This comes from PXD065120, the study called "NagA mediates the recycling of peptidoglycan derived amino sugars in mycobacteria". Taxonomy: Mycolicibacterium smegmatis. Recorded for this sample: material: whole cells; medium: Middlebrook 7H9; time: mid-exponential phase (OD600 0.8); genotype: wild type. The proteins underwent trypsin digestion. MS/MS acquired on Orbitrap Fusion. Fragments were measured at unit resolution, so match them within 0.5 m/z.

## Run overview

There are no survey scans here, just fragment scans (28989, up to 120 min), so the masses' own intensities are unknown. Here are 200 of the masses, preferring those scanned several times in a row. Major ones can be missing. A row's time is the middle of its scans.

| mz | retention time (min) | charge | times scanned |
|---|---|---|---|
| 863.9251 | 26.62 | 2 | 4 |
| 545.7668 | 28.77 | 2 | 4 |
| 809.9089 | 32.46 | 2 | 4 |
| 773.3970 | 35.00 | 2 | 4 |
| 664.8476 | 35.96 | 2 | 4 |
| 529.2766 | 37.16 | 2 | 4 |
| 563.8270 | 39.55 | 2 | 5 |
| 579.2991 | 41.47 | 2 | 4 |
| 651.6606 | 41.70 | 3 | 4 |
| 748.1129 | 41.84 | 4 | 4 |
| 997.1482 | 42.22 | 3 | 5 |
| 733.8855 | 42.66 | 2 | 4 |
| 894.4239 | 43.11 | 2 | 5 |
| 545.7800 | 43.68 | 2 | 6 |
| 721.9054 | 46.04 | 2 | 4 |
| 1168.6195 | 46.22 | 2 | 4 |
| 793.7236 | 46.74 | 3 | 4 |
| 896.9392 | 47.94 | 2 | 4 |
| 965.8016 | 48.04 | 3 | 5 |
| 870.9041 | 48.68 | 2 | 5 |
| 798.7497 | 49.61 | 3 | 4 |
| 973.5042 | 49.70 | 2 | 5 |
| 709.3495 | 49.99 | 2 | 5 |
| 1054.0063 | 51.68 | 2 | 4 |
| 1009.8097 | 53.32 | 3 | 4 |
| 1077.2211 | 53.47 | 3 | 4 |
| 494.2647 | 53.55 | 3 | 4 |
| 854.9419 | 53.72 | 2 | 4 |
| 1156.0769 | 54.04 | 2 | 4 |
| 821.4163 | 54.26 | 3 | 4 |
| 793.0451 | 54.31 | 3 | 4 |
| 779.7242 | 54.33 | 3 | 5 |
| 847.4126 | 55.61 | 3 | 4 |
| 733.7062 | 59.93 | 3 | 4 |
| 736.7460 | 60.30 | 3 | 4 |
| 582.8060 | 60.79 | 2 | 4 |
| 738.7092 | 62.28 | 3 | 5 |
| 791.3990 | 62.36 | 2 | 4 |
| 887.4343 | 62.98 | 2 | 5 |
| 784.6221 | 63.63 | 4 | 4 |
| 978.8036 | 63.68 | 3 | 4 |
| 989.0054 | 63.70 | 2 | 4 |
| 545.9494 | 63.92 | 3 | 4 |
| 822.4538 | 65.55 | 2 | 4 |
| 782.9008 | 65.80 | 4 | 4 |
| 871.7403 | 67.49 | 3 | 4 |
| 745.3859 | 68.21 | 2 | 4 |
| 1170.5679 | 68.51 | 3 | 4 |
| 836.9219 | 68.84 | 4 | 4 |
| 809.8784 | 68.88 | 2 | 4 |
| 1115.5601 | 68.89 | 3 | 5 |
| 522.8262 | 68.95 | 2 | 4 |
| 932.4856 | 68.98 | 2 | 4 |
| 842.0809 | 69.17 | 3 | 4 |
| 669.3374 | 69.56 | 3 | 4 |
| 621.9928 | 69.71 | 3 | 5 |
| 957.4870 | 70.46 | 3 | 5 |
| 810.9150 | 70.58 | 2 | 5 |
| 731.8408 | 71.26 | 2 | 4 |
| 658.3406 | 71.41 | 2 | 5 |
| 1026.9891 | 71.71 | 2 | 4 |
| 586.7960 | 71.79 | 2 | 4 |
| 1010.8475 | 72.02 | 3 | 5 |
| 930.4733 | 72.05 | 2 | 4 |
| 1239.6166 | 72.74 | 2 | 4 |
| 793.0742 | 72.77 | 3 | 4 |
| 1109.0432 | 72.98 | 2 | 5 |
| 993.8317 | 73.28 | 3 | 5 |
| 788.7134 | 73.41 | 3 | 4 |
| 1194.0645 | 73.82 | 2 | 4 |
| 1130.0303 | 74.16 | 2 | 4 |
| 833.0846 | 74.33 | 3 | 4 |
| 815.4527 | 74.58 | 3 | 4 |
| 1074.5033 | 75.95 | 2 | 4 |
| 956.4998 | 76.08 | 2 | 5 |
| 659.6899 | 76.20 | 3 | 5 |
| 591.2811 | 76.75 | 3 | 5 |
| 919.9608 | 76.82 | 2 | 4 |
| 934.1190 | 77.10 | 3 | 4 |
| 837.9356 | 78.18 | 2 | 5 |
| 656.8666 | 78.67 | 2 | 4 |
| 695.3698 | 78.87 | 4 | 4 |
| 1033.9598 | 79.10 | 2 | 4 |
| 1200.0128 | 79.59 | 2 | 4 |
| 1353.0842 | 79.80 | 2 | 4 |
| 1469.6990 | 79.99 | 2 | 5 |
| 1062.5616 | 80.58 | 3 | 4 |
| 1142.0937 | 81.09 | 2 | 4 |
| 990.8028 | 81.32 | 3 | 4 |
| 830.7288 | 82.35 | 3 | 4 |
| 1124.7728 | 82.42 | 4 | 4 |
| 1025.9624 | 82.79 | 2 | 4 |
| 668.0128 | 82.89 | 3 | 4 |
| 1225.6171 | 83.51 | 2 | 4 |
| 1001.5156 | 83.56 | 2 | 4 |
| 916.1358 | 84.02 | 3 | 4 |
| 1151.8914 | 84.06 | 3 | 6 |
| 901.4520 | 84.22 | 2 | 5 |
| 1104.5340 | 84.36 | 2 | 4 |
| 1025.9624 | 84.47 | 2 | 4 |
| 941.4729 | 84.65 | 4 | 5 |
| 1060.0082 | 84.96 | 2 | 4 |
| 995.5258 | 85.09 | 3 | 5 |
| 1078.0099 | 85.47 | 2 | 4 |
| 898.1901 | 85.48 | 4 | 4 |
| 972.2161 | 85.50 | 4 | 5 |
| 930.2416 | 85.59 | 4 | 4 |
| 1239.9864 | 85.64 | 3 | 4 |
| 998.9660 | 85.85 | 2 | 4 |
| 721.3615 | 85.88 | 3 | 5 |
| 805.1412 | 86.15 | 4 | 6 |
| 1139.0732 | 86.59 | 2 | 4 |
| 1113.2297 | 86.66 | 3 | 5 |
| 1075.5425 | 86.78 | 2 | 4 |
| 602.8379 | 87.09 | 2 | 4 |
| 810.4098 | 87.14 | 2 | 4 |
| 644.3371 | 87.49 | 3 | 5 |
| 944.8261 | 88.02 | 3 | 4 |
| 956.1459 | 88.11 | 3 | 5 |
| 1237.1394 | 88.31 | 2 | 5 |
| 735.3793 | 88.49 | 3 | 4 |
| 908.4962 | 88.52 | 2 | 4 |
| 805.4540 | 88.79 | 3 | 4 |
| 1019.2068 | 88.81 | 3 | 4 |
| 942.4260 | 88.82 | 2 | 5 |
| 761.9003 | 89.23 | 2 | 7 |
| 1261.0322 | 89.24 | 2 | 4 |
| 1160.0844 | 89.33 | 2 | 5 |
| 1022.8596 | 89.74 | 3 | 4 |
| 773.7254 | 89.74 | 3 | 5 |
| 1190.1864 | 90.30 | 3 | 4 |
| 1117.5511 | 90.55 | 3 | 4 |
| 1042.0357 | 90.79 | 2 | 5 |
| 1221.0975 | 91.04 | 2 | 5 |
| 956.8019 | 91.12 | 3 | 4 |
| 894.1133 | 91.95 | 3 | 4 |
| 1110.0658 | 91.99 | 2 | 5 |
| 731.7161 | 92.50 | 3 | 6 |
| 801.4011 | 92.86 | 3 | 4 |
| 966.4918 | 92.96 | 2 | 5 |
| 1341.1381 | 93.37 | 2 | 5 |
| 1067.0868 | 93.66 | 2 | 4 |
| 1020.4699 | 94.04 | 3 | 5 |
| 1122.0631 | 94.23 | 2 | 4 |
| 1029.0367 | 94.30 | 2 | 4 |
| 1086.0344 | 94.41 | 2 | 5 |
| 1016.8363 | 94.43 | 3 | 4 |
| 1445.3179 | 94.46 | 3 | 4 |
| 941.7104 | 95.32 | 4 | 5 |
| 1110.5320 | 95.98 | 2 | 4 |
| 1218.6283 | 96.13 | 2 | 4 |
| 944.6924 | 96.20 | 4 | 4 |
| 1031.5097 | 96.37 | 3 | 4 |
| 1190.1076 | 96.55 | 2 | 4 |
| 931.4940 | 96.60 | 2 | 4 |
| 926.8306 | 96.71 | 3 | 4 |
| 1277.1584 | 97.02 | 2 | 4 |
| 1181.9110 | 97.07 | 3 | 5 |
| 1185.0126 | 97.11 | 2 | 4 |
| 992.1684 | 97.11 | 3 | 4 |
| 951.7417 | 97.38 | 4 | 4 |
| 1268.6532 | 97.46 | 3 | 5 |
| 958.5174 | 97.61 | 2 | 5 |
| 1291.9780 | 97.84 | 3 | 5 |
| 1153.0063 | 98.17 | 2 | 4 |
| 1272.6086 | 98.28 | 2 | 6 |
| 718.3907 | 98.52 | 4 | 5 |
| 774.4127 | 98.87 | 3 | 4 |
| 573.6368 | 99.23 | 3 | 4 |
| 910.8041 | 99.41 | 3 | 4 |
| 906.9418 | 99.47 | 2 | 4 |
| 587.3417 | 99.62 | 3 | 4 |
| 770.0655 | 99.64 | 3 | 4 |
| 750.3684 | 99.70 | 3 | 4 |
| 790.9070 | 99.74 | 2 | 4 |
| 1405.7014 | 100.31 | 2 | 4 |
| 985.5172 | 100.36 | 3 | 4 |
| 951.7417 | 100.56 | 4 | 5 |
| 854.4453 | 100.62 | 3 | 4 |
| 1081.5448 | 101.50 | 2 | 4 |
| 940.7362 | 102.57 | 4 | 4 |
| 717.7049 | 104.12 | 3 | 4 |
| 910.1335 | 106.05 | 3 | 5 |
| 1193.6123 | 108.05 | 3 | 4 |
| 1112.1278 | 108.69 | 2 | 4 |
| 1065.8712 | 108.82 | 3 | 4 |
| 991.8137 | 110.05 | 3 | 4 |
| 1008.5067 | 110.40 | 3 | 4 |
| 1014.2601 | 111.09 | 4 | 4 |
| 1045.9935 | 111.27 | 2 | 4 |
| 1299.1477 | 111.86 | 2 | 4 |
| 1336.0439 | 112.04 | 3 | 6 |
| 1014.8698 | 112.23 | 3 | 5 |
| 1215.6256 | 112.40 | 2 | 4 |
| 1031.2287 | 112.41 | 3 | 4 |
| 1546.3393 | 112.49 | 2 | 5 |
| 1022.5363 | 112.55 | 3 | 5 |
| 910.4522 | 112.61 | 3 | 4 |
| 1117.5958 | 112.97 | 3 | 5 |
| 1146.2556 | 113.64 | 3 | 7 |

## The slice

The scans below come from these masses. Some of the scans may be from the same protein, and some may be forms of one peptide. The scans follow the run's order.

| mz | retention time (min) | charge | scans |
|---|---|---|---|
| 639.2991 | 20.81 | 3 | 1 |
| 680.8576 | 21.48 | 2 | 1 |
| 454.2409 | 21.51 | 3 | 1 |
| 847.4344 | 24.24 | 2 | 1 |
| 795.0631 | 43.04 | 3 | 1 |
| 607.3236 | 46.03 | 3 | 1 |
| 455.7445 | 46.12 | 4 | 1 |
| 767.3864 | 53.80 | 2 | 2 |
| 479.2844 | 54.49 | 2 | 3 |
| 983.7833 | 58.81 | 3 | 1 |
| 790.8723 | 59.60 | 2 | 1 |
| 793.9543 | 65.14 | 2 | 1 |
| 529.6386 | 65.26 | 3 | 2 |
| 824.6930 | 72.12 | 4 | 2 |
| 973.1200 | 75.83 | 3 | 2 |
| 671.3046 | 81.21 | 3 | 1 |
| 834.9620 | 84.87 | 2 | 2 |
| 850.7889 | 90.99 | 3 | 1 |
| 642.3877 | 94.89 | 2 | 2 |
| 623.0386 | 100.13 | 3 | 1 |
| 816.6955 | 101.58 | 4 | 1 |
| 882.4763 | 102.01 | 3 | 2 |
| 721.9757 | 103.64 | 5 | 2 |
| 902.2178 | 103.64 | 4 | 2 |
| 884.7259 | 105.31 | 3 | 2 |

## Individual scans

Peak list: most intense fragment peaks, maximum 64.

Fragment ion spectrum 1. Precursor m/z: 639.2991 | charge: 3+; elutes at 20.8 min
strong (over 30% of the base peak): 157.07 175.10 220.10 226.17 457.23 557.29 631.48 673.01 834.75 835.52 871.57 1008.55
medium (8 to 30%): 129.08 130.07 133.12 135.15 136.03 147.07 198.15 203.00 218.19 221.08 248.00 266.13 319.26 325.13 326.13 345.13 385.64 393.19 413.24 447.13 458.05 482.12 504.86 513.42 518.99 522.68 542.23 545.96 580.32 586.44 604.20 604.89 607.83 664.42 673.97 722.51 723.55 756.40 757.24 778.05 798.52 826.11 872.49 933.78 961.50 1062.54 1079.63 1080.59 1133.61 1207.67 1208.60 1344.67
ID: C[Carbamidomethyl]SPQVHGAAHDTLEHTR
Match confidence: 0.99
Protein: Histidine ammonia-lyase (hutH, A0QRN7)
Peak annotations:
175.10 y1
413.24 y3
542.23 y4
756.40 y6
1008.55 y8
504.86 y8^2+
1079.63 y9
1207.67 y11
604.20 y11^2+
1344.67 y12
673.01 y12^2+
722.51 y13^2+
482.12 y13^3+
834.75 y15^2+
557.29 y15^3+
248.00 b2
345.13 b3
631.48 b12^2+
157.07 y1-H2O
1062.54 y9-NH3
826.11 y15-H2O^2+
133.12 a1
220.10 a2
871.57 b16^2+ or y7
1080.59 y9 iso1
1208.60 y11 iso1

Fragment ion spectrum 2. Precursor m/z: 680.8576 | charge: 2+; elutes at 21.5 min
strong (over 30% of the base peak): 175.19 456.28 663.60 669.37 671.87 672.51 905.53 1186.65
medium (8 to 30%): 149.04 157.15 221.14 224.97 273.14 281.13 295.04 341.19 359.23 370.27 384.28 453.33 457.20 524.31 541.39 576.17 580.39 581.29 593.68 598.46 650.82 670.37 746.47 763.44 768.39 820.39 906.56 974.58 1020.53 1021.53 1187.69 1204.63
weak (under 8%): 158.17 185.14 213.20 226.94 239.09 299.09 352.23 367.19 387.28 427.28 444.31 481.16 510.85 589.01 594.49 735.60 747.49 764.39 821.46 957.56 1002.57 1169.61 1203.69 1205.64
ID: ALRDHVAGPGPDR
Match confidence: 0.99
Protein: Histidine ammonia-lyase (hutH, A0QRN7)
Peak annotations:
175.19 y1
387.28 y3
444.31 y4
541.39 y5
598.46 y6
669.37 y7
768.39 y8
905.53 y9
453.33 y9^2+
1020.53 y10
510.85 y10^2+
589.01 y11^2+
185.14 b2
341.19 b3
456.28 b4
763.44 b7
820.39 b8
974.58 b10
1186.65 b12
273.14 y2-NH3
370.27 y3-NH3
427.28 y4-NH3
524.31 y5-NH3
1002.57 y10-H2O
746.47 b7-NH3
957.56 b10-NH3
1169.61 b12-NH3
157.15 a2 or y1-H2O
671.87 precursor-H2O^2+
457.20 b4 iso1
670.37 y7 iso1
747.49 b7-NH3 iso1
764.39 b7 iso1
821.46 b8 iso1
906.56 y9 iso1
1021.53 y10 iso1
1187.69 b12 iso1

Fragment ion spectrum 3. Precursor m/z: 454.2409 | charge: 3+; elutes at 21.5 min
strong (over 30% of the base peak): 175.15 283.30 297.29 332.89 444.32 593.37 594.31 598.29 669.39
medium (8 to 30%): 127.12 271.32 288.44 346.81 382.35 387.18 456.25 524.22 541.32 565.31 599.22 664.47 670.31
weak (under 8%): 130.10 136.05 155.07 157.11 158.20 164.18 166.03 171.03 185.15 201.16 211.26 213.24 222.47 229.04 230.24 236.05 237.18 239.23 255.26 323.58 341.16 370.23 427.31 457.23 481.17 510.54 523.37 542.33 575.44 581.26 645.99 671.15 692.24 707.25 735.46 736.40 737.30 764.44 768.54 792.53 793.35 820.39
The same neutral mass as scan 2, at another charge and at about the same time. The peaks in common include scan 2's b8, y1, y3, y4, y5, y6, y7 and y8.
ID: ALRDHVAGPGPDR
Match confidence: 0.99
Protein: Histidine ammonia-lyase (hutH, A0QRN7)
Peak annotations:
175.15 y1
387.18 y3
444.32 y4
541.32 y5
271.32 y5^2+
598.29 y6
669.39 y7
768.54 y8
185.15 b2
456.25 b4
593.37 b5
297.29 b5^2+
346.81 b6^2+
382.35 b7^2+
820.39 b8
370.23 y3-NH3
524.22 y5-NH3
565.31 a5
664.47 a6
457.23 b4 iso1
542.33 y5 iso1
594.31 b5 iso1
599.22 y6 iso1
670.31 y7 iso1

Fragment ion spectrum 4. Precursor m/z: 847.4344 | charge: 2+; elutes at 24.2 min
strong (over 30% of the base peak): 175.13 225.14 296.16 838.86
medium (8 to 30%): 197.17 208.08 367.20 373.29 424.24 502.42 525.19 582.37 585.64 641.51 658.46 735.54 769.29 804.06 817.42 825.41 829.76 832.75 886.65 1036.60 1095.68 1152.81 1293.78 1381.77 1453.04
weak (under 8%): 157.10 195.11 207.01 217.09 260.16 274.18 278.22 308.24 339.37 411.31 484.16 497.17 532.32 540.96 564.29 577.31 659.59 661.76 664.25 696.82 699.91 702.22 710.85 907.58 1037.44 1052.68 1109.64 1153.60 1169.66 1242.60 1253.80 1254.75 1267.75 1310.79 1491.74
ID: SHAAGTGPEVEREVVR
Match confidence: 0.99
Protein: Histidine ammonia-lyase (hutH, A0QRN7)
Peak annotations:
175.13 y1
274.18 y2
373.29 y3
502.42 y4
658.46 y5
886.65 y7
1169.66 y10
585.64 y10^2+
699.91 y13^2+
735.54 y14^2+
804.06 y15^2+
225.14 b2
296.16 b3
367.20 b4
424.24 b5
525.19 b6
582.37 b7
907.58 b10
1036.60 b11
710.85 b14^2+
157.10 y1-H2O
1095.68 y9-NH3
1253.80 y11-NH3
1310.79 y12-NH3
1381.77 y13-NH3
207.01 b2-H2O
208.08 b2-NH3
278.22 b3-H2O
564.29 b7-H2O
197.17 a2
1491.74 a15
838.86 precursor-H2O^2+
659.59 y5 iso1
1037.44 b11 iso1

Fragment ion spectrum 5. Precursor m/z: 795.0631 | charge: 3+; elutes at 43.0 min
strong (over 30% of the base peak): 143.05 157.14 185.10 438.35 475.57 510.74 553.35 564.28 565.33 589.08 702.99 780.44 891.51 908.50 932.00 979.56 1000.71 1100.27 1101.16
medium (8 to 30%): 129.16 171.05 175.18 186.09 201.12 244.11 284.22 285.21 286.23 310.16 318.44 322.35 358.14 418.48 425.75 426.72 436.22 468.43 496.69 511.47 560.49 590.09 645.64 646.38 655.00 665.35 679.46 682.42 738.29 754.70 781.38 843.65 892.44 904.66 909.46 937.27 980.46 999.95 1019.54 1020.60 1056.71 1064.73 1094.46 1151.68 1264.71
ID: AIAEHGDRVAVGLDAQTDGAGGFR
Match confidence: 0.99
Protein: Phosphoribosyl isomerase A (priA, I7G8S0)
Peak annotations:
175.18 y1
322.35 y2
436.22 y4
564.28 y6
679.46 y7
780.44 y8
908.50 y9
979.56 y10
1094.46 y11
1264.71 y13
682.42 y14^2+
999.95 y20^2+
1064.73 y21^2+
1100.27 y22^2+
185.10 b2
425.75 b8^2+
475.57 b9^2+
1020.60 b10
510.74 b10^2+
560.49 b11^2+
589.08 b12^2+
645.64 b13^2+
702.99 b14^2+
738.29 b15^2+
157.14 a2 or y1-H2O
565.33 y6 iso1
781.38 y8 iso1
909.46 y9 iso1
980.46 y10 iso1

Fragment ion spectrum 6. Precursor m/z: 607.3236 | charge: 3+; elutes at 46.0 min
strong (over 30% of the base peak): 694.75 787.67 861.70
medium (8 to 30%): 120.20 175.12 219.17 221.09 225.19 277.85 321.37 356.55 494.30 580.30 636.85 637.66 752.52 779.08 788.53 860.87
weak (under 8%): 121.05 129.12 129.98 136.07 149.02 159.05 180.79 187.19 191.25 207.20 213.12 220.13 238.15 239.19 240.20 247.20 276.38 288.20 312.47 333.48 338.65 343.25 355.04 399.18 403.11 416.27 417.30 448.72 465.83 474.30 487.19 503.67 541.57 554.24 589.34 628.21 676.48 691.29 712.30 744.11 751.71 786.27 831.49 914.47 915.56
ID: VFADDLQALRPHPGQR
Match confidence: 0.99
Protein: Histidine ammonia-lyase (hutH, A0QRN7)
Peak annotations:
175.12 y1
691.29 y6
580.30 y10^2+
636.85 y11^2+
694.75 y12^2+
787.67 y14^2+
860.87 y15^2+
247.20 b2
343.25 y3-NH3
219.17 a2
120.20 F immonium

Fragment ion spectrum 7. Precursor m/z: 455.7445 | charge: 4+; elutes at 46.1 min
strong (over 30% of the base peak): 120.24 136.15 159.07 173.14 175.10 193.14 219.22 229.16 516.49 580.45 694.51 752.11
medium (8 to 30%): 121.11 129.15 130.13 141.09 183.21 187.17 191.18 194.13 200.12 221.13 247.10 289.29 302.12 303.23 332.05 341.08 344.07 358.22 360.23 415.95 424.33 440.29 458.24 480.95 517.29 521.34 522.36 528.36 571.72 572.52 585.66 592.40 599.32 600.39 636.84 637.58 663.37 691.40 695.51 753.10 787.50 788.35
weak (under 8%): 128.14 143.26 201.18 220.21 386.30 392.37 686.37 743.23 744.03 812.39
The same neutral mass as scan 6, at another charge and at about the same time. Shared peaks include that scan's b2, y1, y6, y10^2+, y11^2+, y12^2+ and y14^2+.
ID: VFADDLQALRPHPGQR
Match confidence: 0.99
Protein: Histidine ammonia-lyase (hutH, A0QRN7)
Peak annotations:
175.10 y1
360.23 y3
691.40 y6
480.95 y8^2+
516.49 y9^2+
580.45 y10^2+
636.84 y11^2+
694.51 y12^2+
752.11 y13^2+
787.50 y14^2+
247.10 b2
219.22 a2
229.16 b2-H2O or y4^2+
120.24 F immonium

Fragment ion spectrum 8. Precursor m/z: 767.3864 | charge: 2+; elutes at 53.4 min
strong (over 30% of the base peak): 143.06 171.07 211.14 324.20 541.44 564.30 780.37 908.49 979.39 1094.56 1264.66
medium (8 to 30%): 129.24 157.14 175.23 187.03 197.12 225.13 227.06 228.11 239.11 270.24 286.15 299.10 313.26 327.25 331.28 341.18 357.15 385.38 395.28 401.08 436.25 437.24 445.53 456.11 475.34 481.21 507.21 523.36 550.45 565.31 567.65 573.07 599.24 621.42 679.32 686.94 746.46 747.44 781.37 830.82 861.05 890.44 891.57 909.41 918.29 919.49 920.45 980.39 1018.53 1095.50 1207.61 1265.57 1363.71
Against scan 5, the neutral mass is about 849.41 Da lighter. The peaks in common include scan 5's y4, y6, y7, y8, y9, y10, y11 and y13. Shifted by that mass: that scan's b10 to 171.07 (b2 here).
ID: VAVGLDAQTDGAGGFR
Match confidence: 0.99
Protein: Phosphoribosyl isomerase A (priA, I7G8S0)
Peak annotations:
175.23 y1
436.25 y4
507.21 y5
564.30 y6
679.32 y7
780.37 y8
908.49 y9
979.39 y10
1094.56 y11
1207.61 y12
1264.66 y13
1363.71 y14
171.07 b2
270.24 b3
327.25 b4
157.14 y1-H2O
890.44 y9-H2O
143.06 a2
565.31 y6 iso1
781.37 y8 iso1
909.41 y9 iso1
980.39 y10 iso1
1095.50 y11 iso1
1265.57 y13 iso1

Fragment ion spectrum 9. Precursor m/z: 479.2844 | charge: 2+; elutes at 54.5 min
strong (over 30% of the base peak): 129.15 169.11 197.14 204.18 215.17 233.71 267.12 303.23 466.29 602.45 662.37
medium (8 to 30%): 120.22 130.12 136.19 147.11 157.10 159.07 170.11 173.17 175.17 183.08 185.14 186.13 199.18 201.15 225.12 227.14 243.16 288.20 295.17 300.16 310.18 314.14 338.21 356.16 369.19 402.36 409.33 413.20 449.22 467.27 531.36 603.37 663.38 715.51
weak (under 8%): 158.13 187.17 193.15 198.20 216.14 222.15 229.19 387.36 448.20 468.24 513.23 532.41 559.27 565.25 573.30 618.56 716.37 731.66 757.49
ID: ELLAEVVGK
Match confidence: 0.99
Protein: Phosphoribosyl isomerase A (priA, I7G8S0)
Peak annotations:
147.11 y1
204.18 y2
303.23 y3
402.36 y4
531.36 y5
602.45 y6
715.51 y7
243.16 b2
356.16 b3
129.15 y1-H2O
225.12 b2-H2O
338.21 b3-H2O
409.33 b4-H2O
215.17 a2
532.41 y5 iso1
603.37 y6 iso1
716.37 y7 iso1

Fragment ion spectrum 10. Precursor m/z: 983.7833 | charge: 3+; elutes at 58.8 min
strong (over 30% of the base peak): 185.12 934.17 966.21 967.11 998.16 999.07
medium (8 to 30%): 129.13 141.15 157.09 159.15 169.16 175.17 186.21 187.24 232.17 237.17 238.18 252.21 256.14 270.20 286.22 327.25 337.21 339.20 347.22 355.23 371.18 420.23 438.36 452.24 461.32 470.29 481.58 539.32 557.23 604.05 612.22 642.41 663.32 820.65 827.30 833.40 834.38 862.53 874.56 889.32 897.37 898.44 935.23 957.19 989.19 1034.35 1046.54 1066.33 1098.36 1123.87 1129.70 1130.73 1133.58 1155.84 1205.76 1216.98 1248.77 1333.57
ID: LATPASVDSIPSSAM[Oxidation]QEDHVSM[Oxidation]GWSSAR
Match confidence: 0.90
Protein: Histidine ammonia-lyase (hutH, A0QRN7)
Peak annotations:
175.17 y1
420.23 y4
663.32 y6
897.37 y8
1133.58 y10
862.53 y15^2+
998.16 y18^2+
1098.36 y20^2+
1155.84 y21^2+
185.12 b2
286.22 b3
355.23 a4
157.09 a2 or y1-H2O
1248.77 y23^2+ or y11
159.15 W immonium

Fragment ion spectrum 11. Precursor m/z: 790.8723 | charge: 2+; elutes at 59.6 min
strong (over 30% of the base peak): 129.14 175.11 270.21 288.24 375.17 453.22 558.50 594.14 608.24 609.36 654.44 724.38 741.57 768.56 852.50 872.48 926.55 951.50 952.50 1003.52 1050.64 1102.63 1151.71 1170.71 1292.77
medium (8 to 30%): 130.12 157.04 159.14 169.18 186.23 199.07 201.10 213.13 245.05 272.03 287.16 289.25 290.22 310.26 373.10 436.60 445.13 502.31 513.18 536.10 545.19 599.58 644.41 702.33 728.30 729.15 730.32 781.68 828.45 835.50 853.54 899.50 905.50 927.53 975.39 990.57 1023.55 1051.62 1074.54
ID: GPDC[Carbamidomethyl]TVVQDAYSLR
Match confidence: 0.99
Protein: Histidine ammonia-lyase (hutH, A0QRN7)
Peak annotations:
175.11 y1
288.24 y2
375.17 y3
724.38 y6
852.50 y7
951.50 y8
1050.64 y9
1151.71 y10
157.04 y1-H2O
835.50 y7-NH3
513.18 b5-H2O
270.21 b3 or y2-H2O
853.54 y7 iso1
952.50 y8 iso1
1051.62 y9 iso1

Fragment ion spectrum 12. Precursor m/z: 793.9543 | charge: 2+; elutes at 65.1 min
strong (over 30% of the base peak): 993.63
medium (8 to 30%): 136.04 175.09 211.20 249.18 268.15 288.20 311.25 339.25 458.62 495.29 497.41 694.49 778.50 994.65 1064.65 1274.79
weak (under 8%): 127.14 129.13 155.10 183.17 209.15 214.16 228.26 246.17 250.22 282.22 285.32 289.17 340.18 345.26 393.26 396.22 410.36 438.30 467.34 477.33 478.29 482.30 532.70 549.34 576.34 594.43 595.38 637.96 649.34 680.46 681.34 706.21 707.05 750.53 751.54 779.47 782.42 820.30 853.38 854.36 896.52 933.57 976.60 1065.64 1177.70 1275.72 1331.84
ID: VGVGPLAPSDVLHVAR
Match confidence: 0.99
Protein: Histidine ammonia-lyase (hutH, A0QRN7)
Peak annotations:
175.09 y1
246.17 y2
345.26 y3
482.30 y4
595.38 y5
694.49 y6
896.52 y8
993.63 y9
497.41 y9^2+
1064.65 y10
1177.70 y11
1274.79 y12
637.96 y12^2+
1331.84 y13
410.36 b5
594.43 b7
778.50 b9
976.60 y9-NH3
576.34 b7-H2O
129.13 a2
285.32 a4
495.29 a6
750.53 a9
994.65 y9 iso1
1065.64 y10 iso1
1275.72 y12 iso1

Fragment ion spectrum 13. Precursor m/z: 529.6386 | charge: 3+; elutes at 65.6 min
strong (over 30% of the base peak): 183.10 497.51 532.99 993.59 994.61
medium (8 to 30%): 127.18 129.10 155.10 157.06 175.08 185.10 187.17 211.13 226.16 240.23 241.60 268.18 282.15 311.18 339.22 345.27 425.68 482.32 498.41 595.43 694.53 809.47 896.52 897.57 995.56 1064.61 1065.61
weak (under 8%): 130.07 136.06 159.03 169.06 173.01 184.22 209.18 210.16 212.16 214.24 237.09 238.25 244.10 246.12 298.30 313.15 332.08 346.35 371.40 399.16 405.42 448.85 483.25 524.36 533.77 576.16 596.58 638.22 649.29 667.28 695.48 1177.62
Same neutral mass as scan 12, at another charge and at about the same time. Shared peaks include that scan's y4, y5, y6, y8, y9, y9^2+, y10 and y11.
ID: VGVGPLAPSDVLHVAR
Match confidence: 0.99
Protein: Histidine ammonia-lyase (hutH, A0QRN7)
Peak annotations:
175.08 y1
246.12 y2
345.27 y3
482.32 y4
241.60 y4^2+
595.43 y5
694.53 y6
809.47 y7
405.42 y7^2+
896.52 y8
448.85 y8^2+
993.59 y9
497.51 y9^2+
1064.61 y10
532.99 y10^2+
1177.62 y11
425.68 y12^3+
313.15 b4
129.10 a2
157.06 b2 or y1-H2O
483.25 y4 iso1
596.58 y5 iso1
695.48 y6 iso1
897.57 y8 iso1
994.61 y9 iso1

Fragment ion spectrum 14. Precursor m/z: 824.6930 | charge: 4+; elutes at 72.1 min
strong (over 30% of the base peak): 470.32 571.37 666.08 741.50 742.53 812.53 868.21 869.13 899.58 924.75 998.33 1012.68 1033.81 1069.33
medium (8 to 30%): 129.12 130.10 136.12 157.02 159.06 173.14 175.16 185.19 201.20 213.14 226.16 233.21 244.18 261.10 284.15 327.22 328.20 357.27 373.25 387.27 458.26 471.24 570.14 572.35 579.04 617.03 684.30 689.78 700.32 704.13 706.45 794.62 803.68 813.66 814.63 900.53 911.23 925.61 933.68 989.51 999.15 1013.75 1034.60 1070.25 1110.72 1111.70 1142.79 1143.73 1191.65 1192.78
ID: LSTLATGHTGIRPQTAELM[Oxidation]AAM[Oxidation]LSAGITPVVR
Match confidence: 0.99
Protein: Histidine ammonia-lyase (hutH, A0QRN7)
Peak annotations:
175.16 y1
373.25 y3
470.32 y4
571.37 y5
741.50 y7
812.53 y8
899.58 y9
1012.68 y10
201.20 b2
803.68 b16^2+
868.21 b17^2+
924.75 b18^2+
617.03 b18^3+
998.33 b19^2+
666.08 b19^3+
1033.81 b20^2+
1069.33 b21^2+
1142.79 b22^2+
284.15 b3-H2O
1191.65 b12-NH3
173.14 a2
387.27 a4
794.62 b16-H2O^2+ or y8-H2O
471.24 y4 iso1
572.35 y5 iso1
742.53 y7 iso1
813.66 y8 iso1
900.53 y9 iso1
1013.75 y10 iso1

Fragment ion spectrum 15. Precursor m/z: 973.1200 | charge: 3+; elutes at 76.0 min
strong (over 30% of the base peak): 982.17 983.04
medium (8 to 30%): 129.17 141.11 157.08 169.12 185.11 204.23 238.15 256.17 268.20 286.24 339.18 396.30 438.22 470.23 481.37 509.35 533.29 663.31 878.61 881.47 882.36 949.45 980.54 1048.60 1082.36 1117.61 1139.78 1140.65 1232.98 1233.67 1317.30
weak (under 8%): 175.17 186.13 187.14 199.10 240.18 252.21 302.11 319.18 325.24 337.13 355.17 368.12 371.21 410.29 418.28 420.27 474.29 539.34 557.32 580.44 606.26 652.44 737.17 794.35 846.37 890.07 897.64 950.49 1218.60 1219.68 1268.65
Relative to scan 10, this peptide measures about 31.99 Da lighter. Recurring here: that scan's b2, b3, y1, y4 and y6. Moved by the same mass, divided by the ion's charge: scan 10's y15^2+ to 846.37, y18^2+ to 982.17, y20^2+ to 1082.36.
ID: LATPASVDSIPSSAMQEDHVSMGWSSAR
Match confidence: 0.99
Protein: Histidine ammonia-lyase (hutH, A0QRN7)
Peak annotations:
175.17 y1
420.27 y4
606.26 y5
663.31 y6
794.35 y7
881.47 y8
980.54 y9
1117.61 y10
846.37 y15^2+
890.07 y16^2+
982.17 y18^2+
1082.36 y20^2+
1232.98 y23^2+
185.11 b2
286.24 b3
268.20 b3-H2O
157.08 y1-H2O or a2
1139.78 y21^2+ or b12
882.36 y8 iso1

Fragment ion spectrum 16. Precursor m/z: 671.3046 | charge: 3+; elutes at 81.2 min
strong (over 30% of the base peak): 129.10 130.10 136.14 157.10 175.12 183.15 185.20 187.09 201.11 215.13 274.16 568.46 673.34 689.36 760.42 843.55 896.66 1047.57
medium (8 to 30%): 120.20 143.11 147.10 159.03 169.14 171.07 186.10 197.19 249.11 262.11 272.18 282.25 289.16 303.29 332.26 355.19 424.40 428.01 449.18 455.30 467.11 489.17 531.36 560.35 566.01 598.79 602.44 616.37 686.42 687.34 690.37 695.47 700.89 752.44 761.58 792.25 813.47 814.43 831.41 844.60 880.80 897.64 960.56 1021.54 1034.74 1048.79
ID: AGSETDYGSAIEAAEAWQR
Match confidence: 0.99
Protein: Phosphoribosyl isomerase A (priA, I7G8S0)
Peak annotations:
175.12 y1
303.29 y2
489.17 y3
560.35 y4
689.36 y5
760.42 y6
831.41 y7
960.56 y8
616.37 y11^2+
129.10 b2
157.10 y1-H2O
813.47 y7-H2O
814.43 y7-NH3
136.14 Y immonium
159.03 W immonium
761.58 y6 iso1

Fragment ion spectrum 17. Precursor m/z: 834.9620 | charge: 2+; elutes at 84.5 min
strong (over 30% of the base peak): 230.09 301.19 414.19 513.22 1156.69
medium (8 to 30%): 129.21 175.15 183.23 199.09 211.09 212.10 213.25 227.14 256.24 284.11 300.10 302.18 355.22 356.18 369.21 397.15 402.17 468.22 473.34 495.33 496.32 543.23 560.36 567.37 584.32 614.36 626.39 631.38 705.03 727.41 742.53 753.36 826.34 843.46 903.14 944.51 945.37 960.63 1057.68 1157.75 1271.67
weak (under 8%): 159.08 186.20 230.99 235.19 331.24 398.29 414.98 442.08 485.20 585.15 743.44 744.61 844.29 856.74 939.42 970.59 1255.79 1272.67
ID: DNALVVLTPDASAAIAK
Match confidence: 0.99
Protein: Histidine ammonia-lyase (hutH, A0QRN7)
Peak annotations:
331.24 y3
402.17 y4
473.34 y5
560.36 y6
631.38 y7
843.46 y9
944.51 y10
1057.68 y11
1156.69 y12
1255.79 y13
230.09 b2
301.19 b3
414.19 b4
513.22 b5
543.23 y6-NH3
614.36 y7-NH3
212.10 b2-H2O
284.11 b3-NH3
397.15 b4-NH3
495.33 b5-H2O
496.32 b5-NH3
485.20 a5
584.32 a6
844.29 y9 iso1
945.37 y10 iso1
1157.75 y12 iso1

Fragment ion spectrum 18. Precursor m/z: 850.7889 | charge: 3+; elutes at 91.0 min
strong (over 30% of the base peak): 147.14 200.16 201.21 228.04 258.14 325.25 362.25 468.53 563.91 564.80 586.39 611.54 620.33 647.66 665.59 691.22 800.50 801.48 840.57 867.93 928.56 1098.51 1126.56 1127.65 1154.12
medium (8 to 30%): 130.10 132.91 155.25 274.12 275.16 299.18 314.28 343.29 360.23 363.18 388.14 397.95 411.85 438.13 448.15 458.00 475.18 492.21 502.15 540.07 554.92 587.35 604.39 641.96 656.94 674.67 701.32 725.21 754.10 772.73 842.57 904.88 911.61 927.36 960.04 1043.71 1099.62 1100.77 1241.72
ID: DASGTLRPAADALAAAGLQPVQLSEK
Match confidence: 0.90
Protein: Histidine ammonia-lyase (hutH, A0QRN7)
Peak annotations:
147.14 y1
363.18 y3
604.39 y5
800.50 y7
928.56 y8
1098.51 y10
274.12 b3
701.32 b7
1126.56 b12
563.91 b12^2+
620.33 b13^2+
691.22 b15^2+
130.10 y1-NH3
1099.62 y10 iso1

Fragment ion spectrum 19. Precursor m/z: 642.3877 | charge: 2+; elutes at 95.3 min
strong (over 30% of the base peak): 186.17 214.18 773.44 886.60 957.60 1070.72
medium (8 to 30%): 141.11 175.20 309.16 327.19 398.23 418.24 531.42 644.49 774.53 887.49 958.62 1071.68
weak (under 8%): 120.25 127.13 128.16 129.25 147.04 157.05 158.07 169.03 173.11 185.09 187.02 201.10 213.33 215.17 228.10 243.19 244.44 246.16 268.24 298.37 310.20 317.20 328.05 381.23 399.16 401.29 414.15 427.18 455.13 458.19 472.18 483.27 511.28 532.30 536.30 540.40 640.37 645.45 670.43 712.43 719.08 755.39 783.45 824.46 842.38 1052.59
ID: NVLAIEILTAAR
Match confidence: 0.99
Protein: Histidine ammonia-lyase (hutH, A0QRN7)
Peak annotations:
175.20 y1
246.16 y2
317.20 y3
418.24 y4
531.42 y5
644.49 y6
773.44 y7
886.60 y8
957.60 y9
1070.72 y10
214.18 b2
327.19 b3
398.23 b4
511.28 b5
640.37 b6
401.29 y4-NH3
1052.59 y10-H2O
309.16 b3-H2O
381.23 b4-NH3
186.17 a2
399.16 b4 iso1
532.30 y5 iso1
645.45 y6 iso1
774.53 y7 iso1
887.49 y8 iso1
958.62 y9 iso1
1071.68 y10 iso1

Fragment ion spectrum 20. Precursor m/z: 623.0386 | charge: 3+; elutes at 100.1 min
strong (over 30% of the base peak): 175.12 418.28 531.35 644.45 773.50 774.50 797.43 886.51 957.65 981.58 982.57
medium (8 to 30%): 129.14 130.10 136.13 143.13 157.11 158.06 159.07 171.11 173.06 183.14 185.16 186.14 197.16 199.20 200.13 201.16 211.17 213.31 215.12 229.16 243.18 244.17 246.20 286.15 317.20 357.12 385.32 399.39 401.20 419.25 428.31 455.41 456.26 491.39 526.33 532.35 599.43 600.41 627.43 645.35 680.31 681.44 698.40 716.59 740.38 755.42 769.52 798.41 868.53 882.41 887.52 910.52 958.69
Relative to scan 19, this peptide measures about 583.33 Da heavier. Recurring here: scan 19's y2, y3, y4, y5, y6, y7, y8 and y9. Shifted by that mass: that scan's b2 to 797.43 (b8 here), b3 to 910.52 (b9 here), b4 to 981.58 (b10 here).
ID: AVDGLKNVLAIEILTAAR
Match confidence: 0.99
Protein: Histidine ammonia-lyase (hutH, A0QRN7)
Peak annotations:
175.12 y1
246.20 y2
317.20 y3
159.07 y3^2+
418.28 y4
531.35 y5
644.45 y6
773.50 y7
886.51 y8
957.65 y9
171.11 b2
286.15 b3
698.40 b7
797.43 b8
399.39 b8^2+
910.52 b9
981.58 b10
491.39 b10^2+
157.11 y1-H2O
229.16 y2-NH3
401.20 y4-NH3
627.43 y6-NH3
755.42 y7-H2O
868.53 y8-H2O
716.59 b14-H2O^2+
143.13 a2
428.31 a5
419.25 y4 iso1
532.35 y5 iso1
645.35 y6 iso1
774.50 y7 iso1
798.41 b8 iso1
887.52 y8 iso1
958.69 y9 iso1
982.57 b10 iso1

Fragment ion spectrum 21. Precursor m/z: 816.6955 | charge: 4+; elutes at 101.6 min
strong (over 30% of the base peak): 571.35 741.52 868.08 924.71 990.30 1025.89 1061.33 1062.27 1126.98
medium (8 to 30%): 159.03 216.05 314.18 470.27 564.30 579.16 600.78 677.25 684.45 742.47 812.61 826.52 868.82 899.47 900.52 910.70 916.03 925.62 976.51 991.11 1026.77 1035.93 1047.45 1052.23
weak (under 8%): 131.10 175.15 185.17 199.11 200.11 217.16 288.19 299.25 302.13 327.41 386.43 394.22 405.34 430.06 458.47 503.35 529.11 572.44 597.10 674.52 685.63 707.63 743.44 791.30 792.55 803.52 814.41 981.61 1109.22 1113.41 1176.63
Against scan 14, the neutral mass is about 31.99 Da lighter. The peaks in common include that scan's b16^2+, b17^2+, b18^2+, y1, y4, y5, y7 and y9. Moved by the same mass, divided by the ion's charge: that scan's b22^2+ to 1126.98.
ID: LSTLATGHTGIRPQTAELMAAMLSAGITPVVR
Match confidence: 0.99
Protein: Histidine ammonia-lyase (hutH, A0QRN7)
Peak annotations:
175.15 y1
470.27 y4
571.35 y5
684.45 y6
741.52 y7
899.47 y9
302.13 b3
803.52 b16^2+
868.08 b17^2+
579.16 b17^3+
924.71 b18^2+
990.30 b19^2+
1025.89 b20^2+
1061.33 b21^2+
1126.98 b22^2+
1052.23 b21-H2O^2+
685.63 y6 iso1
742.47 y7 iso1
900.52 y9 iso1

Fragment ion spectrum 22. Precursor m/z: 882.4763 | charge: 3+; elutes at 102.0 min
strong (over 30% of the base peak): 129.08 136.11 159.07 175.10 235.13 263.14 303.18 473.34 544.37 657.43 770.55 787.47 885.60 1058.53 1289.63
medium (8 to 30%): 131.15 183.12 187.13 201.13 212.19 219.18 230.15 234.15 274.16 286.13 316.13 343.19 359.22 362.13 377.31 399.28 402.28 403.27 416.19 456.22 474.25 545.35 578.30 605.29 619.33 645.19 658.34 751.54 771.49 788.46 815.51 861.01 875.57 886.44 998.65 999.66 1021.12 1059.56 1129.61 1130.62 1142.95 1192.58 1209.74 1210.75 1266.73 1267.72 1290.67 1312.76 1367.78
ID: YVVTDVSKDGTLTGPNLDLLAAVAGR
Match confidence: 0.99
Protein: Phosphoribosyl isomerase A (priA, I7G8S0)
Peak annotations:
175.10 y1
303.18 y3
402.28 y4
473.34 y5
544.37 y6
657.43 y7
770.55 y8
885.60 y9
998.65 y10
1209.74 y12
1266.73 y13
1367.78 y14
1142.95 y23^2+
263.14 b2
362.13 b3
578.30 b5
875.57 b8-NH3
815.51 b16-H2O^2+
235.13 a2
136.11 Y immonium
545.35 y6 iso1
771.49 y8 iso1
886.44 y9 iso1
999.66 y10 iso1
1210.75 y12 iso1
1267.72 y13 iso1

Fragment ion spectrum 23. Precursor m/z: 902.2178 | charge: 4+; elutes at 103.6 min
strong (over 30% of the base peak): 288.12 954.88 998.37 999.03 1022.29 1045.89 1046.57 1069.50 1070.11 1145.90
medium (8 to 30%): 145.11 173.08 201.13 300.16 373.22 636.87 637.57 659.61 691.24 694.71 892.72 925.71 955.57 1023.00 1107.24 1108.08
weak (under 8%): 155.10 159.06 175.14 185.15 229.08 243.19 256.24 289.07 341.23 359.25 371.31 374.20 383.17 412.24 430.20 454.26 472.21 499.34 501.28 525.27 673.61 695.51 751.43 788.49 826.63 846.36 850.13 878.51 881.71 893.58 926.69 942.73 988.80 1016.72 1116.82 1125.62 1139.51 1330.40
Against scan 6, this peptide measures about 1785.89 Da heavier. Shared peaks include that scan's y1, y6, y11^2+ and y12^2+.
ID: TADIAAAMSVEALLGTDRVFADDLQALRPHPGQR
Match confidence: 0.99
Protein: Histidine ammonia-lyase (hutH, A0QRN7)
Peak annotations:
175.14 y1
229.08 y4^2+
691.24 y6
636.87 y11^2+
694.71 y12^2+
988.80 y17^2+
659.61 y17^3+
892.72 y24^3+
925.71 y25^3+
954.88 y26^3+
998.37 y27^3+
1022.29 y28^3+
1069.50 y30^3+
1107.24 y31^3+
173.08 b2
288.12 b3
201.13 b4^2+
472.21 b5
155.10 b2-H2O
383.17 b4-H2O
454.26 b5-H2O
525.27 b6-H2O
145.11 a2
373.22 a4 or b8^2+
1045.89 y18^2+ or y29^3+

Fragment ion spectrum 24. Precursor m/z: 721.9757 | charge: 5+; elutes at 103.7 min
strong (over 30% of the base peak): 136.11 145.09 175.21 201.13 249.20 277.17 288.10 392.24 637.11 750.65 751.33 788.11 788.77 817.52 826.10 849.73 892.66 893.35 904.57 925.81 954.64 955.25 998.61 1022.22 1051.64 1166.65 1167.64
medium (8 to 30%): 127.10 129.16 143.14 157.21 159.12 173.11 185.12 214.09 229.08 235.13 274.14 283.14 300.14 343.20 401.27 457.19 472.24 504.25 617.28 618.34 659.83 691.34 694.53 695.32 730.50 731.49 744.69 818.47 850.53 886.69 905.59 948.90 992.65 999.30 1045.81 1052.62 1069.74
Same neutral mass as scan 23, at another charge and at about the same time. Recurring here: that scan's y4^2+, y6, y11^2+, y12^2+, y24^3+, y25^3+, y26^3+ and y28^3+.
ID: TADIAAAMSVEALLGTDRVFADDLQALRPHPGQR
Match confidence: 0.99
Protein: Histidine ammonia-lyase (hutH, A0QRN7)
Peak annotations:
175.21 y1
457.19 y4
229.08 y4^2+
691.34 y6
637.11 y11^2+
694.53 y12^2+
750.65 y20^3+
826.10 y22^3+
849.73 y23^3+
892.66 y24^3+
925.81 y25^3+
954.64 y26^3+
1022.22 y28^3+
173.11 b2
288.10 b3
401.27 b4
472.24 b5
343.20 y3-NH3
145.09 a2
1045.81 y29^3+ or y18^2+

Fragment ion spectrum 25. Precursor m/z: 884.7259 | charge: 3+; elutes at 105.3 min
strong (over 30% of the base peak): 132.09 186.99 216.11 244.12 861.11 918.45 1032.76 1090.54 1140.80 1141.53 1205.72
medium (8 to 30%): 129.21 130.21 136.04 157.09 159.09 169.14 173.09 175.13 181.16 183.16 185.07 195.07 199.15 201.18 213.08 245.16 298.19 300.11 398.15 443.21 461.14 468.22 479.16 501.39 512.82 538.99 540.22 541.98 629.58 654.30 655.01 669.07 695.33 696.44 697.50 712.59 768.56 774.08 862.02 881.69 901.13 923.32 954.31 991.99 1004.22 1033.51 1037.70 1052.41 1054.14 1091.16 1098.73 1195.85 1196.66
ID: GWETDGGDLWEVLDRLDSEGC[Carbamidomethyl]SR
Match confidence: 0.99
Protein: Phosphoribosyl isomerase A (priA, I7G8S0)
Peak annotations:
175.13 y1
479.16 y4
695.33 y6
923.32 y8
654.30 y11^2+
768.56 y13^2+
512.82 y13^3+
861.11 y14^2+
1004.22 y17^2+
1032.76 y18^2+
1140.80 y20^2+
244.12 b2
157.09 y1-H2O
461.14 y4-H2O
216.11 a2
159.09 W immonium

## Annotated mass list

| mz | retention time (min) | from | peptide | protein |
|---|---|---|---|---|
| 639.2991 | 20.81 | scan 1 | C[Carbamidomethyl]SPQVHGAAHDTLEHTR | hutH |
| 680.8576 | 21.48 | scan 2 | ALRDHVAGPGPDR | hutH |
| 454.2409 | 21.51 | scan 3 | ALRDHVAGPGPDR | hutH |
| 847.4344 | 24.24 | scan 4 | SHAAGTGPEVEREVVR | hutH |
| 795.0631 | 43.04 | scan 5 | AIAEHGDRVAVGLDAQTDGAGGFR | priA |
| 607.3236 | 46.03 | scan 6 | VFADDLQALRPHPGQR | hutH |
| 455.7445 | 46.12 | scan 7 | VFADDLQALRPHPGQR | hutH |
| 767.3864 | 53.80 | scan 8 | VAVGLDAQTDGAGGFR | priA |
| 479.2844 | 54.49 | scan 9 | ELLAEVVGK | priA |
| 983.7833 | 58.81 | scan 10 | LATPASVDSIPSSAM[Oxidation]QEDHVSM[Oxidation]GWSSAR | hutH |
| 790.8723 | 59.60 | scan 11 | GPDC[Carbamidomethyl]TVVQDAYSLR | hutH |
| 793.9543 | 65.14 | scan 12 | VGVGPLAPSDVLHVAR | hutH |
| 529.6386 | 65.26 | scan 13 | VGVGPLAPSDVLHVAR | hutH |
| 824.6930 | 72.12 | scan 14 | LSTLATGHTGIRPQTAELM[Oxidation]AAM[Oxidation]LSAGITPVVR | hutH |
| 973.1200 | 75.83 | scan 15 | LATPASVDSIPSSAMQEDHVSMGWSSAR | hutH |
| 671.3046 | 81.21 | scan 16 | AGSETDYGSAIEAAEAWQR | priA |
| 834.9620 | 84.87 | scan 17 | DNALVVLTPDASAAIAK | hutH |
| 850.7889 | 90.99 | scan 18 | DASGTLRPAADALAAAGLQPVQLSEK | hutH |
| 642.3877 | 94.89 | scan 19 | NVLAIEILTAAR | hutH |
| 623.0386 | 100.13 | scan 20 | AVDGLKNVLAIEILTAAR | hutH |
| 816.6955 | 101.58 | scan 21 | LSTLATGHTGIRPQTAELMAAMLSAGITPVVR | hutH |
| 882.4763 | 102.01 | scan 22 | YVVTDVSKDGTLTGPNLDLLAAVAGR | priA |
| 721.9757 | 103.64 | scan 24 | TADIAAAMSVEALLGTDRVFADDLQALRPHPGQR | hutH |
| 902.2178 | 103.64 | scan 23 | TADIAAAMSVEALLGTDRVFADDLQALRPHPGQR | hutH |
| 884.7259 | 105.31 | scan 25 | GWETDGGDLWEVLDRLDSEGC[Carbamidomethyl]SR | priA |

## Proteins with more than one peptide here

- Scans 1, 2, 3, 4, 6, 7, 10, 11, 12, 13, 14, 15, 17, 18, 19, 20, 21, 23 and 24: 13 peptides of Histidine ammonia-lyase (hutH, A0QRN7). These scans cover residues 8-40, 85-100, 107-138, 167-192, 221-254, 275-305, 403-430, 435-452 and 472-484 of its 514 residues.
- Scans 5, 8, 9, 16, 22 and 25: 6 peptides of Phosphoribosyl isomerase A (priA, I7G8S0). These scans cover residues 43-61, 83-91, 135-158 and 163-211 of its 264 residues.